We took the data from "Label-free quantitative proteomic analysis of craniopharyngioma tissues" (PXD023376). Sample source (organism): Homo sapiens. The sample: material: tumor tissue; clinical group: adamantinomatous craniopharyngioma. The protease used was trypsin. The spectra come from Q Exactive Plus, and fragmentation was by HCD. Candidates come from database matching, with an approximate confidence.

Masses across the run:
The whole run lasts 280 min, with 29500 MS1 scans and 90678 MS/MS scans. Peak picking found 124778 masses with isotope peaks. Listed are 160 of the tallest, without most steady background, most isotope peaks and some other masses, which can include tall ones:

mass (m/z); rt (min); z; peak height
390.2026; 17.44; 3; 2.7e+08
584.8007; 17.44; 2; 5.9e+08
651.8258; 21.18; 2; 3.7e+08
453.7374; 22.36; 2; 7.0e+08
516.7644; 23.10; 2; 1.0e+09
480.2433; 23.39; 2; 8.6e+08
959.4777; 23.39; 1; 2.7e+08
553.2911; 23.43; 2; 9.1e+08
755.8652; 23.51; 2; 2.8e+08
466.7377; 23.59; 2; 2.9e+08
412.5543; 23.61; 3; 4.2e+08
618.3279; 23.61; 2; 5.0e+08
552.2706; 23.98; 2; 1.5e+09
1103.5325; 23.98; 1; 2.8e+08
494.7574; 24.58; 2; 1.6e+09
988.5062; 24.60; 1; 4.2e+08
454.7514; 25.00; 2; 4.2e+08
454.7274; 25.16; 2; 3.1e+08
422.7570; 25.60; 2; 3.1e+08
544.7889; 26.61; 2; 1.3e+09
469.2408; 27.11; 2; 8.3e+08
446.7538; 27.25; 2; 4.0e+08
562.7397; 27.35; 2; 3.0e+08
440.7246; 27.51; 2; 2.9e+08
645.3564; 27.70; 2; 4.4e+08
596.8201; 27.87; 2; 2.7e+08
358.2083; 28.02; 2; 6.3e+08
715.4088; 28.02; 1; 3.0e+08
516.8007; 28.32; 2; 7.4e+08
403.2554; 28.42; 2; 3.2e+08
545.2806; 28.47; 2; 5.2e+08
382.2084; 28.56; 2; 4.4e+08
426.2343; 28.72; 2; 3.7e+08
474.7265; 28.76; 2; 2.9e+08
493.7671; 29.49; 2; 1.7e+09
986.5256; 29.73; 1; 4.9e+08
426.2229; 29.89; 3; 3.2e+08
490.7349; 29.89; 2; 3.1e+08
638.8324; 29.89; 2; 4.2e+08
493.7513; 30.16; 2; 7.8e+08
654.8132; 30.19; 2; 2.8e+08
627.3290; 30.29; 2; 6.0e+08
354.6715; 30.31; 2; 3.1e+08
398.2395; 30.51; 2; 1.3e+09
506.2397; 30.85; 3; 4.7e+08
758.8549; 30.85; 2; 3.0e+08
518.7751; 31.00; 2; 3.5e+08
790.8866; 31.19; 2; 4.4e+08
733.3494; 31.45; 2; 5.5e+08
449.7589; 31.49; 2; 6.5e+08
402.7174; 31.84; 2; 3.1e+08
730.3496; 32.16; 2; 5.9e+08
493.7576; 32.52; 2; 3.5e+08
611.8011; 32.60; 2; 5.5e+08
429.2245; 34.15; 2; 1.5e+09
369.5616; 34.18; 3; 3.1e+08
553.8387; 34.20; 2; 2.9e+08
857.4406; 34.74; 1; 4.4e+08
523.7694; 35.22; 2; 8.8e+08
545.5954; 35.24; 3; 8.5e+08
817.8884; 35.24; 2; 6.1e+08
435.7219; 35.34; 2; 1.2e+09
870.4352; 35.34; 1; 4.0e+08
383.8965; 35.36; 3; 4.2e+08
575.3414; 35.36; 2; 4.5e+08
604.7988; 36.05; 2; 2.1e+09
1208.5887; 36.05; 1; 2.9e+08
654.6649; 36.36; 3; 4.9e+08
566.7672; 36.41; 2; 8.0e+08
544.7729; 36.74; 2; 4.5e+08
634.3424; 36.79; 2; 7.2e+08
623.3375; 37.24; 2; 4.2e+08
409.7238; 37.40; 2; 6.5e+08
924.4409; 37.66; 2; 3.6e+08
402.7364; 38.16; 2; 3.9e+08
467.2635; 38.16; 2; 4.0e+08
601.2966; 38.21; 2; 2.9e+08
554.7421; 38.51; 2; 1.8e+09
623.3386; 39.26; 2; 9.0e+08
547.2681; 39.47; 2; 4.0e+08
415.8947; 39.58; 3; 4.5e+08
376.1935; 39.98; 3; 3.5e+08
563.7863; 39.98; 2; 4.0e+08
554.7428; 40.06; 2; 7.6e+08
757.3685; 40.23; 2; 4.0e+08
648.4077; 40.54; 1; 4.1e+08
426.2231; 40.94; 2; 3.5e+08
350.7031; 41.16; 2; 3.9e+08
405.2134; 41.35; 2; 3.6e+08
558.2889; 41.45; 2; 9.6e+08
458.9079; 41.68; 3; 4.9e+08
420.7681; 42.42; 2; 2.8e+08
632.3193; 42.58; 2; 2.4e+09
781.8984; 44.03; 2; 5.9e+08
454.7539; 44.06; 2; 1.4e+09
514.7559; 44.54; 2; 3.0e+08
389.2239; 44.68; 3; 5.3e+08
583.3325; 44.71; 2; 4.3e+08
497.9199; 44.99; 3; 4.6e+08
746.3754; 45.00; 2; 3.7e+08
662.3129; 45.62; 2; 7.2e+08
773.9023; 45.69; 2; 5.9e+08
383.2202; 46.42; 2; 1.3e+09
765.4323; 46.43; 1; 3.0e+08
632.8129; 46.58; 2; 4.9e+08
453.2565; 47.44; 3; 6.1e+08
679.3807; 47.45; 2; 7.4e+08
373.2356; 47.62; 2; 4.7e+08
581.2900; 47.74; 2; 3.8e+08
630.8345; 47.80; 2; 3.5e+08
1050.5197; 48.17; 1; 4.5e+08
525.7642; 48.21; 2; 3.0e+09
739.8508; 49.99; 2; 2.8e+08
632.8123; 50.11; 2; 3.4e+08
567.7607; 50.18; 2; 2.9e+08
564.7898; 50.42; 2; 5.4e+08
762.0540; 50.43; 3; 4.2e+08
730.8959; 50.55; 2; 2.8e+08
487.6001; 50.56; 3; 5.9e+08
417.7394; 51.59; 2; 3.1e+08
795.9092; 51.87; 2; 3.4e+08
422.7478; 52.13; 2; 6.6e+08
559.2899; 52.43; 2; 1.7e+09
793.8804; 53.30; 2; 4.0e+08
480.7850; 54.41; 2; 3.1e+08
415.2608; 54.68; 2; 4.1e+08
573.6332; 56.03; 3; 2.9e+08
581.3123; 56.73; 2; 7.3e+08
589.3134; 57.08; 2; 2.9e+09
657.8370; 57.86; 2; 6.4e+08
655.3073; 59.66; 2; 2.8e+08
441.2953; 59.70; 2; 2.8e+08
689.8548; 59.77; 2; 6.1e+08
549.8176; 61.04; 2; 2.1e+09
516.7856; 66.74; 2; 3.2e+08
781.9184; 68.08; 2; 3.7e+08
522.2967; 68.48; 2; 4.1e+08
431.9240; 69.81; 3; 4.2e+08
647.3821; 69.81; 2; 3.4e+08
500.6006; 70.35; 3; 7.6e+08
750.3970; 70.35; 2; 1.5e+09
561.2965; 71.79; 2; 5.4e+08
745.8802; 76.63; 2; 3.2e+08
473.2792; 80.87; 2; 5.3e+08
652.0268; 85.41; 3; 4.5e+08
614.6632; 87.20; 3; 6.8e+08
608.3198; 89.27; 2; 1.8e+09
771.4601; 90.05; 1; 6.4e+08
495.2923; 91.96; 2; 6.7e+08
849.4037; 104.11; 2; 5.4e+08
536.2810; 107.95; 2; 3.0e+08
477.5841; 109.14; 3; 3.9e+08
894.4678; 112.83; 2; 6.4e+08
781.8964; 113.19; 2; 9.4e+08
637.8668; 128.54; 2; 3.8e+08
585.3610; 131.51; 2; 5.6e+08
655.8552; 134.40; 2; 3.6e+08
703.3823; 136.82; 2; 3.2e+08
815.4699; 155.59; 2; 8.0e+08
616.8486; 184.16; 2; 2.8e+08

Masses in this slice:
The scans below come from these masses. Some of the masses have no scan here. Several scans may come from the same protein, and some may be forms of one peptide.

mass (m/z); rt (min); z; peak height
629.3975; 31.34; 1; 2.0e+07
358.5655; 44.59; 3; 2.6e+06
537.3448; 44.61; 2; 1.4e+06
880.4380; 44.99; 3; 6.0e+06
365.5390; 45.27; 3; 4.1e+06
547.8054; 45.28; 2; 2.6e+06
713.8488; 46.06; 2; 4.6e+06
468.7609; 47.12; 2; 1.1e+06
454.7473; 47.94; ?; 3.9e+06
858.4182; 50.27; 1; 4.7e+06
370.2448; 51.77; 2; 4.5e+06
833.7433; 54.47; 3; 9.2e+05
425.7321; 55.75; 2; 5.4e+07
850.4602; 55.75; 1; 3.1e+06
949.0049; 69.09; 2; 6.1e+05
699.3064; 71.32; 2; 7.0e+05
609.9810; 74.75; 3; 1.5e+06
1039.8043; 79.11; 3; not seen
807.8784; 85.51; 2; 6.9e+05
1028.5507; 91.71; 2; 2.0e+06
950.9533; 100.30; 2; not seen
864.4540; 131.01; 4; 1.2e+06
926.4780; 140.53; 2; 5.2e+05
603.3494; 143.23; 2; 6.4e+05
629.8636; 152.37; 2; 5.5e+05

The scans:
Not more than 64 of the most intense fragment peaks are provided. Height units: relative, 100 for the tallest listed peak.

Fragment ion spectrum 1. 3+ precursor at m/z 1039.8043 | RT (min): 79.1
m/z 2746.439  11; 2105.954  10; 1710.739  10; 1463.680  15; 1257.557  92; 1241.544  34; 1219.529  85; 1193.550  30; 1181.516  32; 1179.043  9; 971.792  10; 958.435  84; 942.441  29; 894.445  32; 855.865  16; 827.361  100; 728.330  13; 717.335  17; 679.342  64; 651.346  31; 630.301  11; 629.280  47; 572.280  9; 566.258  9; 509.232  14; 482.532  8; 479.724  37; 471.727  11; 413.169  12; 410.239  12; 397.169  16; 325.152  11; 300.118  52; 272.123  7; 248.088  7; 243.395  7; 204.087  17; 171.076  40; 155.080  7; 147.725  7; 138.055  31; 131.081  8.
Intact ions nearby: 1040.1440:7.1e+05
Proposed sequence: unassigned

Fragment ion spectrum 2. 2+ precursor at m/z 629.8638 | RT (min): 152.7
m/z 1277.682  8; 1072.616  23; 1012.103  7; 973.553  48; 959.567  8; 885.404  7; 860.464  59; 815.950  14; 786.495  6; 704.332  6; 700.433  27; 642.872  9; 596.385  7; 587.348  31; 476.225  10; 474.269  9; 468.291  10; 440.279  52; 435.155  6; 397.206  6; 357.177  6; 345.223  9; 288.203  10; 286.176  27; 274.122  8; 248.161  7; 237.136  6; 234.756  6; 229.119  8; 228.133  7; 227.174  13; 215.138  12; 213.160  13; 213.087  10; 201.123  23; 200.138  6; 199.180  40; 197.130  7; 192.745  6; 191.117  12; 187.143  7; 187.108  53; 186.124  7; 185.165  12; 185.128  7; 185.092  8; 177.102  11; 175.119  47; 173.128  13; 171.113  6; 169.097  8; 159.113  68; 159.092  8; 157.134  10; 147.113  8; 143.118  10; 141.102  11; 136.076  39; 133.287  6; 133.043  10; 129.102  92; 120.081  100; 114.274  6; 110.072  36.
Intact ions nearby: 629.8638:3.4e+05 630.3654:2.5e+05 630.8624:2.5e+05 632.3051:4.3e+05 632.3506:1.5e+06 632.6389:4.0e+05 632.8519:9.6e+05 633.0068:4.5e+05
Proposed sequence: SVVLC(cam)LLEVAR (high, 99%)
Peaks accounted for: y1 at 175.119, y3 at 345.223, y4 at 474.269, y5 at 587.348, y6 at 700.433, y7 at 860.464, y8 at 973.553, y9 at 1072.616, b2 at 187.108, b3 at 286.176, b2-H2O at 169.097, a2 at 159.113, immonium C(cam) at 133.043

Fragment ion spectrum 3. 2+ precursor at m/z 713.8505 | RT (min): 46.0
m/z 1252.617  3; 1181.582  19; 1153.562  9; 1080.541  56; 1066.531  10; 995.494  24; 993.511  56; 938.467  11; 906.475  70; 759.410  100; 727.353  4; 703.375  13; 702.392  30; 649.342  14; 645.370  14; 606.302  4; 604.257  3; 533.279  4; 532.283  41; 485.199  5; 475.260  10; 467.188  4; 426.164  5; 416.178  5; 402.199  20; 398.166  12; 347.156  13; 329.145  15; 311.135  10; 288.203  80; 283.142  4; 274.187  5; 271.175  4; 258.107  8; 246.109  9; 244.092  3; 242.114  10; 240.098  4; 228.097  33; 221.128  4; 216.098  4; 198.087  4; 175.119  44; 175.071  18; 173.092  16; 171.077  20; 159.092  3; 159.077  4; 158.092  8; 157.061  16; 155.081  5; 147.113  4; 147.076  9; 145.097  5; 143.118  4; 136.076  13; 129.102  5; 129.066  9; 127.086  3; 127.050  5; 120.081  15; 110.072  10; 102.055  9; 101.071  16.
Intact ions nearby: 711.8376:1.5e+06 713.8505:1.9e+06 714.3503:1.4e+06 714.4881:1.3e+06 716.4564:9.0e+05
Proposed sequence: SSATSSFGGLGGGSVR (high, 99%)
Peaks accounted for: y1 at 175.119, y2 at 274.187, y5 at 475.260, y6 at 532.283, y7 at 645.370, y8 at 702.392, y9 at 759.410, y10 at 906.475, y11 at 993.511, y12 at 1080.541, y13 at 1181.582, y14 at 1252.617, b2 at 175.071, b3 at 246.109, b4 at 347.156, y1-NH3 at 158.092, b2-H2O at 157.061, b3-H2O at 228.097, b4-H2O at 329.145, b5-H2O at 416.178, a2 at 147.076, int(AT-CO) at 145.097, int(AT-H2O) at 155.081, int(SA) at 159.077, int(AT) at 173.092, immonium F at 120.081

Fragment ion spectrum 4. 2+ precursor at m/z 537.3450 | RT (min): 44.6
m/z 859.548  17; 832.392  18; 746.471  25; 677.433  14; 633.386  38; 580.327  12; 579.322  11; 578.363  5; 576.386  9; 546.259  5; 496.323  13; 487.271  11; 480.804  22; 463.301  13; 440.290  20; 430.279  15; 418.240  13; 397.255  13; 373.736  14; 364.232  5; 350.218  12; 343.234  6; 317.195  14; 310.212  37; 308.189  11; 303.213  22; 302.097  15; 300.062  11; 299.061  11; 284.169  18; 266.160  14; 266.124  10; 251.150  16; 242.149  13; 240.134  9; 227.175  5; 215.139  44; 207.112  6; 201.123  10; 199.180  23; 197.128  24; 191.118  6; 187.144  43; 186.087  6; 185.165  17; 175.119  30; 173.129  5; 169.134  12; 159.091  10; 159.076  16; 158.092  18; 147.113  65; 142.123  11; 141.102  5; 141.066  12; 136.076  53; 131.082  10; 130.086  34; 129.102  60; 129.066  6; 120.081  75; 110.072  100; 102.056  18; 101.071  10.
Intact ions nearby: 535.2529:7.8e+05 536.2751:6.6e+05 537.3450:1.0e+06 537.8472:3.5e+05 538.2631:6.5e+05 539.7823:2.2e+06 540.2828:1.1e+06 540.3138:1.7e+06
Proposed sequence: LTLLHVLHK (high, 99%)
Peaks accounted for: y1 at 147.113, y2 at 284.169, y3 at 397.255, y4 at 496.323, y5 at 633.386, y5²⁺ at 317.195, y6 at 746.471, y6²⁺ at 373.736, y7 at 859.548, y7²⁺ at 430.279, y8²⁺ at 480.804, b2 at 215.139, b5 at 578.363, b6 at 677.433, y1-H2O at 129.102, y1-NH3 at 130.086, y2-H2O at 266.160, b2-H2O at 197.128, b3-H2O at 310.212, a2 at 187.144, int(LL-CO) at 199.180, int(LL) at 227.175, int(LH) at 251.150, int(LHV) at 350.218, int(LLH) at 364.232, int(LLHV) at 463.301, immonium H at 110.072

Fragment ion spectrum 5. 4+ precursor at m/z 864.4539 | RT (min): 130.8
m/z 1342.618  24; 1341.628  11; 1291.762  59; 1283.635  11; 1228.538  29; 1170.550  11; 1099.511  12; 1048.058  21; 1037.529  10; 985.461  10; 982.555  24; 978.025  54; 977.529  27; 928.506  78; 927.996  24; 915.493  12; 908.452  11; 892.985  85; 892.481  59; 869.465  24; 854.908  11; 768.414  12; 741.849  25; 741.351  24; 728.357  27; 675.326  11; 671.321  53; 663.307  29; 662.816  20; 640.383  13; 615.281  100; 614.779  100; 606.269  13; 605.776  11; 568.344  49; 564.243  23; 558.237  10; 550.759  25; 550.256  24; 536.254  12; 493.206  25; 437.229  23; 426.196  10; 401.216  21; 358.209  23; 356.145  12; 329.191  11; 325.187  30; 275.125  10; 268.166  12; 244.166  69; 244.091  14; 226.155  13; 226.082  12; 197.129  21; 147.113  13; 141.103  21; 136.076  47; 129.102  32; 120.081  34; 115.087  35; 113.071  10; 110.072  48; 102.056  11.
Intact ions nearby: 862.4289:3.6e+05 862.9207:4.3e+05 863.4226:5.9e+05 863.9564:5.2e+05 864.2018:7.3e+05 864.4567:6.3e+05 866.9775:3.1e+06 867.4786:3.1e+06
Proposed sequence: IWHHTFYNELRVAPEEHPVLLTEATLNPK (fairly high, 90%)
Peaks accounted for: y1 at 147.113, y2 at 244.166, y3 at 358.209, b3 at 437.229, b5 at 675.326, b7 at 985.461, b8 at 1099.511, b8²⁺ at 550.256, b9 at 1228.538, b9²⁺ at 614.779, b10 at 1341.628, b10²⁺ at 671.321, y1-H2O at 129.102, y2-H2O at 226.155, b9-H2O²⁺ at 605.776, b9-NH3²⁺ at 606.269, b10-NH3²⁺ at 662.816, int(VAP) at 268.166, int(LNP) at 325.187, int(PEE) at 356.145, int(PEEH) at 493.206, immonium E at 102.056, immonium H at 110.072, immonium F at 120.081, immonium Y at 136.076, b8²⁺ M+1 at 550.759, b9²⁺ M+1 at 615.281

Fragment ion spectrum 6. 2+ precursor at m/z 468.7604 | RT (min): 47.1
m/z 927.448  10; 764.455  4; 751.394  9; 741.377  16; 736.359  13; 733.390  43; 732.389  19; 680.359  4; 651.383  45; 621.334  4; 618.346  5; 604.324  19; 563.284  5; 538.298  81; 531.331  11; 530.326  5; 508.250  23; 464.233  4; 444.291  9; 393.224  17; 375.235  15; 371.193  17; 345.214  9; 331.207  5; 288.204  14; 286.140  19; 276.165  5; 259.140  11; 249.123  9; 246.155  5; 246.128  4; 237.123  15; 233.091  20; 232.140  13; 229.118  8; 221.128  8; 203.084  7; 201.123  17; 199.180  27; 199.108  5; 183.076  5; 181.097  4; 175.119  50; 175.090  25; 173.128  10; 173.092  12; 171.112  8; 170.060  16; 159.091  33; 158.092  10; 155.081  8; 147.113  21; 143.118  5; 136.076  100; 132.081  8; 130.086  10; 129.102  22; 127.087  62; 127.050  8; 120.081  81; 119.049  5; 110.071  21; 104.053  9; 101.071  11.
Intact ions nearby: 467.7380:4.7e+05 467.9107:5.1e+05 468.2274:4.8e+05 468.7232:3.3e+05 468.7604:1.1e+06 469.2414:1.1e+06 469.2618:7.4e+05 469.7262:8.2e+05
Proposed sequence: GDIIYVTR (high, 99%)
Peaks accounted for: y1 at 175.119, y2 at 276.165, y3 at 375.235, y4 at 538.298, y5 at 651.383, y6 at 764.455, b3 at 286.140, y1-NH3 at 158.092, y2-NH3 at 259.140, immonium Y at 136.076
Probably mixed in: YNPTWHC(cam)IVGR (3+, m/z 468.23): y2 at 232.140, y3 at 331.207, y4 at 444.291, y5 at 604.324, y6 at 741.377

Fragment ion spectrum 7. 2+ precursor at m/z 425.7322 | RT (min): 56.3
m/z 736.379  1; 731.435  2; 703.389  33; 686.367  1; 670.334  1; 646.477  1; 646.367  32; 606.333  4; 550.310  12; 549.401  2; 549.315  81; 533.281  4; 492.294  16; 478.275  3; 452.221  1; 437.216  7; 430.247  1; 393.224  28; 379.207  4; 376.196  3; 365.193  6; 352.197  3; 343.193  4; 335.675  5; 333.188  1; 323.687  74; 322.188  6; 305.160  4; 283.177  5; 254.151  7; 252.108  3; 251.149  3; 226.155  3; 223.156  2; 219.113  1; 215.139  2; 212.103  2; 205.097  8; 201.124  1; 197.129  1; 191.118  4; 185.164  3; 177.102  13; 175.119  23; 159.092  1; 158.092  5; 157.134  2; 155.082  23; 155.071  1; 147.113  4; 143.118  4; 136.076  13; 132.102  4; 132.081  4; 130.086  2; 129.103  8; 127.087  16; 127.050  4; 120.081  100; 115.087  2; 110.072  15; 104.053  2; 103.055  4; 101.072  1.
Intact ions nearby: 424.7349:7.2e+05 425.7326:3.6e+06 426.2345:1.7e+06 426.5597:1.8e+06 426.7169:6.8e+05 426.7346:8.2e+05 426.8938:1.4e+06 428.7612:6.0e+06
Proposed sequence: FGPGVAFR (high, 99%)
Peaks accounted for: y1 at 175.119, y2 at 322.188, y3 at 393.224, y4 at 492.294, y5 at 549.315, y6 at 646.367, y6²⁺ at 323.687, y7 at 703.389, y7²⁺ at 352.197, b2 at 205.097, y1-NH3 at 158.092, y2-NH3 at 305.160, y3-NH3 at 376.196, y7-NH3 at 686.367, a2 at 177.102, int(GP-CO) at 127.087, int(GP) at 155.082, int(AF-CO) at 191.118, int(GPG) at 212.103, int(AF) at 219.113, int(PGV) at 254.151, immonium F at 120.081

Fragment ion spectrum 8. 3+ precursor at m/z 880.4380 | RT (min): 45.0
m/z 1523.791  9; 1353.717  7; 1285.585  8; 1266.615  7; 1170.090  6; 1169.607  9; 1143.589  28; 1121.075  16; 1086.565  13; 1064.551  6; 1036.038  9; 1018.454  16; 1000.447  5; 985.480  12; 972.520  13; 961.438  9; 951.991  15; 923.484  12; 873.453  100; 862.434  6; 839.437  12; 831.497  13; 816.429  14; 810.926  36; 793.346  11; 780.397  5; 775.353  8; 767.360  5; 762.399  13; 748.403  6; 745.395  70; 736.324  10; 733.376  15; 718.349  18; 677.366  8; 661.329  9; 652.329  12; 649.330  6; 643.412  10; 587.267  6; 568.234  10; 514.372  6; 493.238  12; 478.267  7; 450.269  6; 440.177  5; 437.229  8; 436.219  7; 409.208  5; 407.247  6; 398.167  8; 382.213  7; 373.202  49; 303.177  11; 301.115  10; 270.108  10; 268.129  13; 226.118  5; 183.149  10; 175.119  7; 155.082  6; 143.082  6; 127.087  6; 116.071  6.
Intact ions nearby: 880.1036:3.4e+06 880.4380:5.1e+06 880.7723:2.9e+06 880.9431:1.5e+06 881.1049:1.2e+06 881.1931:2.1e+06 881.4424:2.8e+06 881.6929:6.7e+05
Proposed sequence: EAALKASQNTSSSNSSTRGTQNQLR via the M+3 peak (low, 50%) or EAALKASQN(deam)TSSSNSSTRGTQNQLR via the M+2 peak (very low, 5%) or anything else (low, 45%)
A deamidated peptide is hard to tell from a heavier isotope of the unmodified one.
Fragments explained for the leading candidate: y1 at 175.119, y7 at 816.429, y8 at 972.520, y16²⁺ at 862.434, y8-NH3²⁺ at 478.267, y10-NH3 at 1143.589, y19-NH3²⁺ at 1018.454

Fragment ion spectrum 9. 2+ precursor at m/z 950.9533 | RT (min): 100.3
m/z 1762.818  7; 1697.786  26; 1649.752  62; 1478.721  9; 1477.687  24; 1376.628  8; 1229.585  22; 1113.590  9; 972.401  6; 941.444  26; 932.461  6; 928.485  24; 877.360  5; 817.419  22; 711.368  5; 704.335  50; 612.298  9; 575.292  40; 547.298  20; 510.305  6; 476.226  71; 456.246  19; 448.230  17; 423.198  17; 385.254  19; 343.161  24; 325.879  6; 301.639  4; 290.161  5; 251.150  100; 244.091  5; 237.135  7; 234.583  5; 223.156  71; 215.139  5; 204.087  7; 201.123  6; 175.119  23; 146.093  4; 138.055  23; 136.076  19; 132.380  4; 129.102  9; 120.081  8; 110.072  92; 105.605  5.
Proposed sequence: HLGDTFGEDWQQTPLR via the M+1 peak (fairly high, 90%)
Peaks accounted for: y1 at 175.119, y3 at 385.254, y7 at 928.485, y10 at 1229.585, y12 at 1477.687, y14 at 1649.752, y15 at 1762.818, b2 at 251.150, b4 at 423.198, b9 at 972.401, b3-H2O at 290.161, a2 at 223.156, parent-H2O²⁺ at 941.444, immonium H at 110.072, immonium F at 120.081

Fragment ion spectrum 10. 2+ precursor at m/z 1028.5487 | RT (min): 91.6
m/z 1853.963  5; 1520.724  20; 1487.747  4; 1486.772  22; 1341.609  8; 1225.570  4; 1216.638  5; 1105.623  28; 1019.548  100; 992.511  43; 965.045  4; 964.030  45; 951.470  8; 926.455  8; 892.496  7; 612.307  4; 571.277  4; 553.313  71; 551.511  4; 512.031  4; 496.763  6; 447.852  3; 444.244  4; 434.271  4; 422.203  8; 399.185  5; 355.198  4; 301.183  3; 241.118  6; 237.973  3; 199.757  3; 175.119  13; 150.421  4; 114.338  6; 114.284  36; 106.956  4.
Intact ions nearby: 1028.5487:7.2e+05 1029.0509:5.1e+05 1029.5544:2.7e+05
Proposed sequence: none found

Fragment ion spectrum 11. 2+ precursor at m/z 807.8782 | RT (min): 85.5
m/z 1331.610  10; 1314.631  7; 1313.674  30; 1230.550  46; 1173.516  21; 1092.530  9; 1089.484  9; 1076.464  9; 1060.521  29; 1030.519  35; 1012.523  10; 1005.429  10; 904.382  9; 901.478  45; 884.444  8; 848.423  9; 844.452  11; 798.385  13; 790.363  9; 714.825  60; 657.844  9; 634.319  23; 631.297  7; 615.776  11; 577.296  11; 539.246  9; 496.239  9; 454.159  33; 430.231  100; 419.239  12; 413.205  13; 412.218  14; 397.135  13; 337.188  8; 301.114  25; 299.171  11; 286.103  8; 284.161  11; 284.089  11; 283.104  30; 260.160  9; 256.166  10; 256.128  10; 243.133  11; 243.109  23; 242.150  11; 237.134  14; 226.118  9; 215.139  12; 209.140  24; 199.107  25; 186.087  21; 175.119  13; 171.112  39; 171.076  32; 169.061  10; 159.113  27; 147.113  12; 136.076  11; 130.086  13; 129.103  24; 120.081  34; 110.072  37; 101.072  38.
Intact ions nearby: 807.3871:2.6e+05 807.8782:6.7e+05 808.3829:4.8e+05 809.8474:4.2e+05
Proposed sequence: SVPTGPATTFC(cam)SFDK (high, 99%)
Peaks accounted for: y1 at 147.113, y4 at 496.239, y7 at 904.382, y8 at 1005.429, y9 at 1076.464, y10 at 1173.516, y11 at 1230.550, y11²⁺ at 615.776, y12 at 1331.610, y13²⁺ at 714.825, b3 at 284.161, y1-H2O at 129.103, y1-NH3 at 130.086, a2 at 159.113, a3 at 256.166, int(GPA) at 226.118, int(PTG) at 256.128, immonium F at 120.081

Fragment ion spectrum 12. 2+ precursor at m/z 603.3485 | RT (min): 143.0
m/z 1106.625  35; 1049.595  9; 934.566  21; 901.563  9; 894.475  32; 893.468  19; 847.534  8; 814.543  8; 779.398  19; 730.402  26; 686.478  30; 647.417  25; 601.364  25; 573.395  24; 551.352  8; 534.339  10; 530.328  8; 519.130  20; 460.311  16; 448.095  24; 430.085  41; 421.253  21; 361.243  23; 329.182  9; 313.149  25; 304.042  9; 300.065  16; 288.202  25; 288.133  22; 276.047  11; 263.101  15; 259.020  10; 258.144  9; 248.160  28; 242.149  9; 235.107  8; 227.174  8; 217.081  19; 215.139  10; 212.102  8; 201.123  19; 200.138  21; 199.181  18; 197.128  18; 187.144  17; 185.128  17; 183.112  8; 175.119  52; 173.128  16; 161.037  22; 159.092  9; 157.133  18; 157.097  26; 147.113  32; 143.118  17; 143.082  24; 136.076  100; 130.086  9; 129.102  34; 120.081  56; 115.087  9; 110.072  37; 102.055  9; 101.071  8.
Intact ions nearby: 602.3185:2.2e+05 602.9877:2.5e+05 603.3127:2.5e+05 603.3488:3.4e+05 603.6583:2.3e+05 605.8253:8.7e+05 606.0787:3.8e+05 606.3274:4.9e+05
Proposed sequence: VGDSSLLIFVR (high, 99%)
Peaks accounted for: y1 at 175.119, y3 at 421.253, y4 at 534.339, y5 at 647.417, y7 at 847.534, y8 at 934.566, y9 at 1049.595, y10 at 1106.625, b2 at 157.097, a2 at 129.102, immonium F at 120.081

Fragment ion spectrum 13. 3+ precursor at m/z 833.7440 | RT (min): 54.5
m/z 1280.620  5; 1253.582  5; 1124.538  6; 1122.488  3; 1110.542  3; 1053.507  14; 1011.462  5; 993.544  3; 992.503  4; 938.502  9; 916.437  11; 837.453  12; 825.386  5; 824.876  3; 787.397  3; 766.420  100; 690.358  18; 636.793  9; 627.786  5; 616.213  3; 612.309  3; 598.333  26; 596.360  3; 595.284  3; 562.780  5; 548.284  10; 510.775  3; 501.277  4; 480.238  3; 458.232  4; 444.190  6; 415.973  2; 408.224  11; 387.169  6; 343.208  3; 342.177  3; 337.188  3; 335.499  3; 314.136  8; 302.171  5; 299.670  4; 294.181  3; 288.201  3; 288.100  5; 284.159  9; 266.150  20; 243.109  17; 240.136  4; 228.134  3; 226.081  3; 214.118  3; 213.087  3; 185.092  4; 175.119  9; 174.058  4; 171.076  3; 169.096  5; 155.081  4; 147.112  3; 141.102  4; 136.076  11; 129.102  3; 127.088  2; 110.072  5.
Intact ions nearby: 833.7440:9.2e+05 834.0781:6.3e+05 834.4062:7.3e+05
Proposed sequence: AAPPAPNAPAAGEDTTETAPAPGTPAR (fairly high, 90%)
Peaks accounted for: y1 at 175.119, y3 at 343.208, y5 at 501.277, y6 at 598.333, y6²⁺ at 299.670, y8 at 766.420, y9 at 837.453, y10 at 938.502, b3 at 240.136, b4 at 337.188, b5 at 408.224, b8 at 690.358, b9 at 787.397, y4-NH3²⁺ at 214.118, int(PG-CO) at 127.088, int(AP-CO) at 141.102, int(PG) at 155.081, int(AP) at 169.096, int(APP) at 266.150, int(PPAPNA) at 548.284

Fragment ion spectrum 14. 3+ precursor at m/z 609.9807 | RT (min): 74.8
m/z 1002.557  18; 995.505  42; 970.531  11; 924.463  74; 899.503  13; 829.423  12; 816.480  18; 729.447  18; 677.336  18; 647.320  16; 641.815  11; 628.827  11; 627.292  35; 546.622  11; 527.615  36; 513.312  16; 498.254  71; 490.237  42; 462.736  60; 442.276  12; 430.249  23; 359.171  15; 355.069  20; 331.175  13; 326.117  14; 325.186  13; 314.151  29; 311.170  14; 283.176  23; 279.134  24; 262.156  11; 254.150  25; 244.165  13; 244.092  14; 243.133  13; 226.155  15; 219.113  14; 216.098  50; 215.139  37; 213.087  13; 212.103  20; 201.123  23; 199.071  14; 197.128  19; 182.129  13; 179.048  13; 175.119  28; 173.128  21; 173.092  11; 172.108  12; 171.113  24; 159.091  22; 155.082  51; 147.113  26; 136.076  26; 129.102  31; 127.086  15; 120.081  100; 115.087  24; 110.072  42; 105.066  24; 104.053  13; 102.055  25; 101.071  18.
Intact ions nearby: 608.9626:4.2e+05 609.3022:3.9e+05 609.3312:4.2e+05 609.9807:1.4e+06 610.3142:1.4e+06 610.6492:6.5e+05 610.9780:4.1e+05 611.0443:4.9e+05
Proposed sequence: FGPGVAFR(cit)APSIHGGSGGR (low, 40%) or anything else (low, 60%)
Peaks accounted for: y1 at 175.119, y6 at 490.237, y7 at 627.292, y7²⁺ at 314.151, y10 at 924.463, y10²⁺ at 462.736, y11 at 995.505, y11²⁺ at 498.254, b4 at 359.171, y13-NH3²⁺ at 641.815, y14-NH3²⁺ at 677.336, a4 at 331.175, int(GPG) at 212.103, int(PGV) at 254.150, int(GPGV) at 311.170, int(PGVA) at 325.186, immonium H at 110.072, immonium F at 120.081

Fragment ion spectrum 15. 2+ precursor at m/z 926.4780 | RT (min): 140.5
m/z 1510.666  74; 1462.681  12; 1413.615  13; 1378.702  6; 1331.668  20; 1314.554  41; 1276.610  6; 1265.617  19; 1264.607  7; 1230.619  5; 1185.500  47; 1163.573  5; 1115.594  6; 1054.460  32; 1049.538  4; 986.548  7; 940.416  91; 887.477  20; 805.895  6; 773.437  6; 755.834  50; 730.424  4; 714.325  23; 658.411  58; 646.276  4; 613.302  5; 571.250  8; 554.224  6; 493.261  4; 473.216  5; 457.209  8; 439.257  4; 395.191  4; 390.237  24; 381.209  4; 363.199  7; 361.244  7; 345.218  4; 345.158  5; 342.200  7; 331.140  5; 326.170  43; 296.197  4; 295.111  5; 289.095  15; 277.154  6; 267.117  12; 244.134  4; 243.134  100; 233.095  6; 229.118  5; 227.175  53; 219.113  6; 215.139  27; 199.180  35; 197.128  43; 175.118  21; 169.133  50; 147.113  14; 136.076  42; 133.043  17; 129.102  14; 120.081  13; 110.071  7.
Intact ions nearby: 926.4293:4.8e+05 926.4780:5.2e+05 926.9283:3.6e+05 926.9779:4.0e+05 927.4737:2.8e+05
Proposed sequence: ILYMTDEVNDPSLTIK (high, 99%)
Peaks accounted for: y1 at 147.113, y3 at 361.244, y6 at 658.411, y7 at 773.437, y8 at 887.477, y9 at 986.548, y10 at 1115.594, y11 at 1230.619, y12 at 1331.668, b2 at 227.175, b3 at 390.237, y1-H2O at 129.102, a2 at 199.180, immonium Y at 136.076
Probably mixed in: LEVPVEMNPEGYMTSR (2+, m/z 926.43): y1 at 175.118, b2 at 243.134, b3 at 342.200, y3 at 363.199, b4 at 439.257, y6 at 714.325, y8 at 940.416, y9 at 1054.460, y10 at 1185.500, y12 at 1413.615, y13 at 1510.666

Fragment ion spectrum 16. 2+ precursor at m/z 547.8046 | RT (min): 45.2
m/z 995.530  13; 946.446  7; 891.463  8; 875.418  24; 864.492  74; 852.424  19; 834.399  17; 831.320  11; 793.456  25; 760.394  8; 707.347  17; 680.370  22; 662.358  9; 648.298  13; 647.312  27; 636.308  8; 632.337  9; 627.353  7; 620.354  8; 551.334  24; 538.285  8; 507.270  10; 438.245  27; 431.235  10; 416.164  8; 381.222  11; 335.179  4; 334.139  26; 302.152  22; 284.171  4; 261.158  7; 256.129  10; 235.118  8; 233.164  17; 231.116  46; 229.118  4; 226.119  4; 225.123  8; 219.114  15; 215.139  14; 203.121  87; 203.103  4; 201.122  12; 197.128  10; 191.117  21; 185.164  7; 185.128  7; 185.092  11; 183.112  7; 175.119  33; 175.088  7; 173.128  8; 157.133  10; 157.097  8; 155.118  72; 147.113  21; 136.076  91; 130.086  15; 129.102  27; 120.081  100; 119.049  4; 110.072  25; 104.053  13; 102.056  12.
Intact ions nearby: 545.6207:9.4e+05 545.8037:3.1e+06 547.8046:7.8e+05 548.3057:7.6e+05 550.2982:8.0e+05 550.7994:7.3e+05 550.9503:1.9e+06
Proposed sequence: VMALELGPHK (high, 99%)
Peaks accounted for: y1 at 147.113, y2 at 284.171, y3 at 381.222, y4 at 438.245, y5 at 551.334, y6 at 680.370, y7 at 793.456, y8 at 864.492, y9 at 995.530, b2 at 231.116, b3 at 302.152, y1-H2O at 129.102, y1-NH3 at 130.086, y6-H2O at 662.358, a2 at 203.121, immonium E at 102.056, immonium M at 104.053, immonium H at 110.072

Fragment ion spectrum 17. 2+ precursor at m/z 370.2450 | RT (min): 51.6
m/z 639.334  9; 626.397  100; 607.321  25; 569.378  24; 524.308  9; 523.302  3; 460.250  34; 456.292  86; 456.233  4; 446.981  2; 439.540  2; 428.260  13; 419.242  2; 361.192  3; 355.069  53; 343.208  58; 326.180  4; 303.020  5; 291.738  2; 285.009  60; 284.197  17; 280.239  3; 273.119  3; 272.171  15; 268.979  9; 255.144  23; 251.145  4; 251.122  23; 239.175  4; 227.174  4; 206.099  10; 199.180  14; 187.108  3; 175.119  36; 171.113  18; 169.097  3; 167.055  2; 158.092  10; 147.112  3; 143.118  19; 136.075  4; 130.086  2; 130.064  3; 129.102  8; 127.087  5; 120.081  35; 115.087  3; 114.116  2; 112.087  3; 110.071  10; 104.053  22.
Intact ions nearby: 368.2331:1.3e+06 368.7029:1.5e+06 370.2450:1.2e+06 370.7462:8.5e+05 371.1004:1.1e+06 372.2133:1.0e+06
Proposed sequence: LGLLAPR (high, 99%)
Peaks accounted for: y1 at 175.119, y2 at 272.171, y3 at 343.208, y4 at 456.292, y5 at 569.378, y6 at 626.397, b2 at 171.113, b3 at 284.197, y1-NH3 at 158.092, y2-NH3 at 255.144, y3-NH3 at 326.180, a2 at 143.118, int(AP) at 169.097, int(LL-CO) at 199.180, int(LL) at 227.174, immonium R-NH3 at 112.087

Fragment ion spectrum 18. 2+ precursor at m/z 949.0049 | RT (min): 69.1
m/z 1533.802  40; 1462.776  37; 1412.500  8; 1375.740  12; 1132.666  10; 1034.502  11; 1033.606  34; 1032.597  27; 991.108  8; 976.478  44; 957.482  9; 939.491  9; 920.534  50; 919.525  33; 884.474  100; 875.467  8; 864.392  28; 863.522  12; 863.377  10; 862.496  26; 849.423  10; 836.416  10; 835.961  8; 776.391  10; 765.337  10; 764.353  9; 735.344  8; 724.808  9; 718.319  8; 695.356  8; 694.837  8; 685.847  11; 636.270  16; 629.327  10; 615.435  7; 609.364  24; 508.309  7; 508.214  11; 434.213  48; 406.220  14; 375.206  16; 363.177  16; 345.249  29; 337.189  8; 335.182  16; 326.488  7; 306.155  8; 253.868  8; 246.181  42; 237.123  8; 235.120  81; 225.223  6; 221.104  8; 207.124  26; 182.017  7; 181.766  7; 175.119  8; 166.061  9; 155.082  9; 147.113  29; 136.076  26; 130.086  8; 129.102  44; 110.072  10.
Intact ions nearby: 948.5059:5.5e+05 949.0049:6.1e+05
Proposed sequence: GAPHASDQ(deam)VLGPGVTYVVK via the M+1 peak (fairly high, 90%)
Peaks accounted for: y1 at 147.113, y2 at 246.181, y3 at 345.249, y4 at 508.309, y5 at 609.364, y8 at 862.496, y9 at 919.525, y10 at 1032.597, y13 at 1375.740, y14 at 1462.776, y15 at 1533.802, y17²⁺ at 884.474, b4 at 363.177, b5 at 434.213, b7 at 636.270, b9 at 864.392, b11 at 1034.502, b15²⁺ at 694.837, y1-H2O at 129.102, y1-NH3 at 130.086, y17-H2O²⁺ at 875.467, b15-H2O²⁺ at 685.847, a4 at 335.182, a5 at 406.220, parent-H2O²⁺ at 939.491, int(GP) at 155.082, int(PH-CO) at 207.124, int(PH) at 235.120, int(APH) at 306.155, int(PHASD) at 508.214, immonium H at 110.072, immonium Y at 136.076, y9 M+1 at 920.534, y10 M+1 at 1033.606

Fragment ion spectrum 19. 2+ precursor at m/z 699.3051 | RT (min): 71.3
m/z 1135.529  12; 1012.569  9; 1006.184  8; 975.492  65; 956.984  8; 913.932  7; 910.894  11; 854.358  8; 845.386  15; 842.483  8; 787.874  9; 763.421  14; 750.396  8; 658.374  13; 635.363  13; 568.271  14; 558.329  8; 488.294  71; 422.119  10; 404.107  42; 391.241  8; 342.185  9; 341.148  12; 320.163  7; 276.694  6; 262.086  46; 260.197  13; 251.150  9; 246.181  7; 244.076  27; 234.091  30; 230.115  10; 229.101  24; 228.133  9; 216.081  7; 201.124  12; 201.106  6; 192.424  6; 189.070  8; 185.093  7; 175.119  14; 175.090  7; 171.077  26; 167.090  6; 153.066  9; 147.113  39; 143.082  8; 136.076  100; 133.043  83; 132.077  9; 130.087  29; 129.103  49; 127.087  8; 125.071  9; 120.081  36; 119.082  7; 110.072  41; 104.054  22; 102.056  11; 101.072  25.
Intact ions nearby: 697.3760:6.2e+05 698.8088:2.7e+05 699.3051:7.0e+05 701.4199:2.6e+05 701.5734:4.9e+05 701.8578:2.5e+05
Proposed sequence: C(cam)TC(cam)PDQFPMIK via the M+1 peak (high, 99%)
Peaks accounted for: y1 at 147.113, y2 at 260.197, y3 at 391.241, y4 at 488.294, y5 at 635.363, y6 at 763.421, y8 at 975.492, y9 at 1135.529, y9²⁺ at 568.271, b2 at 262.086, b3 at 422.119, y1-H2O at 129.103, y1-NH3 at 130.087, b2-H2O at 244.076, b3-H2O at 404.107, a1 at 133.043, a2 at 234.091, int(PM-CO) at 201.106, int(PM) at 229.101, int(PDQ) at 341.148, int(PMI) at 342.185, immonium Q at 101.072, immonium M at 104.054, immonium F at 120.081

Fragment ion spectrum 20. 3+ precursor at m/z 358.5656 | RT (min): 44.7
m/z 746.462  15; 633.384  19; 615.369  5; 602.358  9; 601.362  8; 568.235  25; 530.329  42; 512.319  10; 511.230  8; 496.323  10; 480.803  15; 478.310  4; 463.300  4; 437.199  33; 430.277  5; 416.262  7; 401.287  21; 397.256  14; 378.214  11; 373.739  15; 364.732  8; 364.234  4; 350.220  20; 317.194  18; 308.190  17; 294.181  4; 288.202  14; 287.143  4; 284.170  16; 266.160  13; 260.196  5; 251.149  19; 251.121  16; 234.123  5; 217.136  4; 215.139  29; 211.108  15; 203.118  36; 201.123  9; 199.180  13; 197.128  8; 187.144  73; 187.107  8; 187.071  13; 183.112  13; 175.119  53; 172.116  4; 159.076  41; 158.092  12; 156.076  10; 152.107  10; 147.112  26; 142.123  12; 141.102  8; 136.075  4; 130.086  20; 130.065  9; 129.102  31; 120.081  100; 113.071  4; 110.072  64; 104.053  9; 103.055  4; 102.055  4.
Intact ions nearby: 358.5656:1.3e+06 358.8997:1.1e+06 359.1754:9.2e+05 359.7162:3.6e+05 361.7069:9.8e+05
Same neutral mass as scan 4, in a different charge state and at about the same time. The peaks in common include that scan's y3, y4, y5, y5²⁺, y6, y6²⁺, y7²⁺ and y8²⁺.
Proposed sequence: LTLLHVLHK (high, 99%)
Peaks accounted for: y1 at 147.112, y2 at 284.170, y3 at 397.256, y4 at 496.323, y5 at 633.384, y5²⁺ at 317.194, y6 at 746.462, y6²⁺ at 373.739, y7²⁺ at 430.277, y8²⁺ at 480.803, b2 at 215.139, y1-H2O at 129.102, y1-NH3 at 130.086, y2-H2O at 266.160, y4-H2O at 478.310, b2-H2O at 197.128, a2 at 187.144, int(LHV) at 350.220, int(LLH) at 364.234, int(LLHV) at 463.300, immonium H at 110.072

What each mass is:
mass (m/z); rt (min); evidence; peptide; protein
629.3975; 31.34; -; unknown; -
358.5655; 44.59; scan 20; LTLLHVLHK; TBXAS1
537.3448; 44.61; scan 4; LTLLHVLHK; TBXAS1
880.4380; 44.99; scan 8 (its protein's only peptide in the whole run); EAALKASQNTSSSNSSTRGTQNQLR via the M+3 peak (only a guess); ZFR, if the peptide is right (rests on one peptide)
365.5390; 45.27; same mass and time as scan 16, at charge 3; VMALELGPHK; DCXR
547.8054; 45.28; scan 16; VMALELGPHK; DCXR
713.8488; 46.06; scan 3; SSATSSFGGLGGGSVR; KRT19 (or a close relative)
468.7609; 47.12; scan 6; GDIIYVTR; ARHGEF6
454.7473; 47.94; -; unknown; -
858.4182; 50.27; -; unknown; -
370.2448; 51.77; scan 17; LGLLAPR; GAS2L1
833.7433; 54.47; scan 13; AAPPAPNAPAAGEDTTETAPAPGTPAR; GAS2L1
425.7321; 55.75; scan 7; FGPGVAFR; KRT19 (or a close relative)
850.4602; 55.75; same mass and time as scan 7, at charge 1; FGPGVAFR; KRT19 (or a close relative)
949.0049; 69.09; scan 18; GAPHASDQ(deam)VLGPGVTYVVK via the M+1 peak; SHC3
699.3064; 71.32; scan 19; C(cam)TC(cam)PDQFPMIK via the M+1 peak; GAS2L1
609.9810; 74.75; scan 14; FGPGVAFR(cit)APSIHGGSGGR (only a guess); KRT19 (or a close relative), if the peptide is right
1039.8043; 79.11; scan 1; unknown; -
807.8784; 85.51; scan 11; SVPTGPATTFC(cam)SFDK; KRTAP3-1 (or a close relative)
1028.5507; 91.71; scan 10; unknown; -
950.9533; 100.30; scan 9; HLGDTFGEDWQQTPLR via the M+1 peak; SHC3
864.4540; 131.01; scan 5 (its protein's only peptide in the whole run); IWHHTFYNELRVAPEEHPVLLTEATLNPK; POTEF (rests on one peptide)
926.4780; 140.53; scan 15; ILYMTDEVNDPSLTIK; MT-CO2
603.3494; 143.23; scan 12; VGDSSLLIFVR; GAS2L1
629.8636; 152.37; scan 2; SVVLC(cam)LLEVAR; GAS2L1

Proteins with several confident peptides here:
- Scans 2, 12, 13, 17 and 19: 5 peptides of GAS2-like protein 1 (GAS2L1, Q99501). These scans cover residues 135-145, 150-156, 170-196, 219-229 and 237-247 of its 681 residues.
- Scans 3 and 7: 2 peptides of Keratin, type I cytoskeletal 19 (KRT19, P08727). These scans cover residues 9-32 of its 400 residues. Scan 14 may belong here too.
- Scans 9 and 18: 2 peptides of SHC-transforming protein 3 (SHC3, Q92529). These scans cover residues 140-158 and 384-399 of its 594 residues.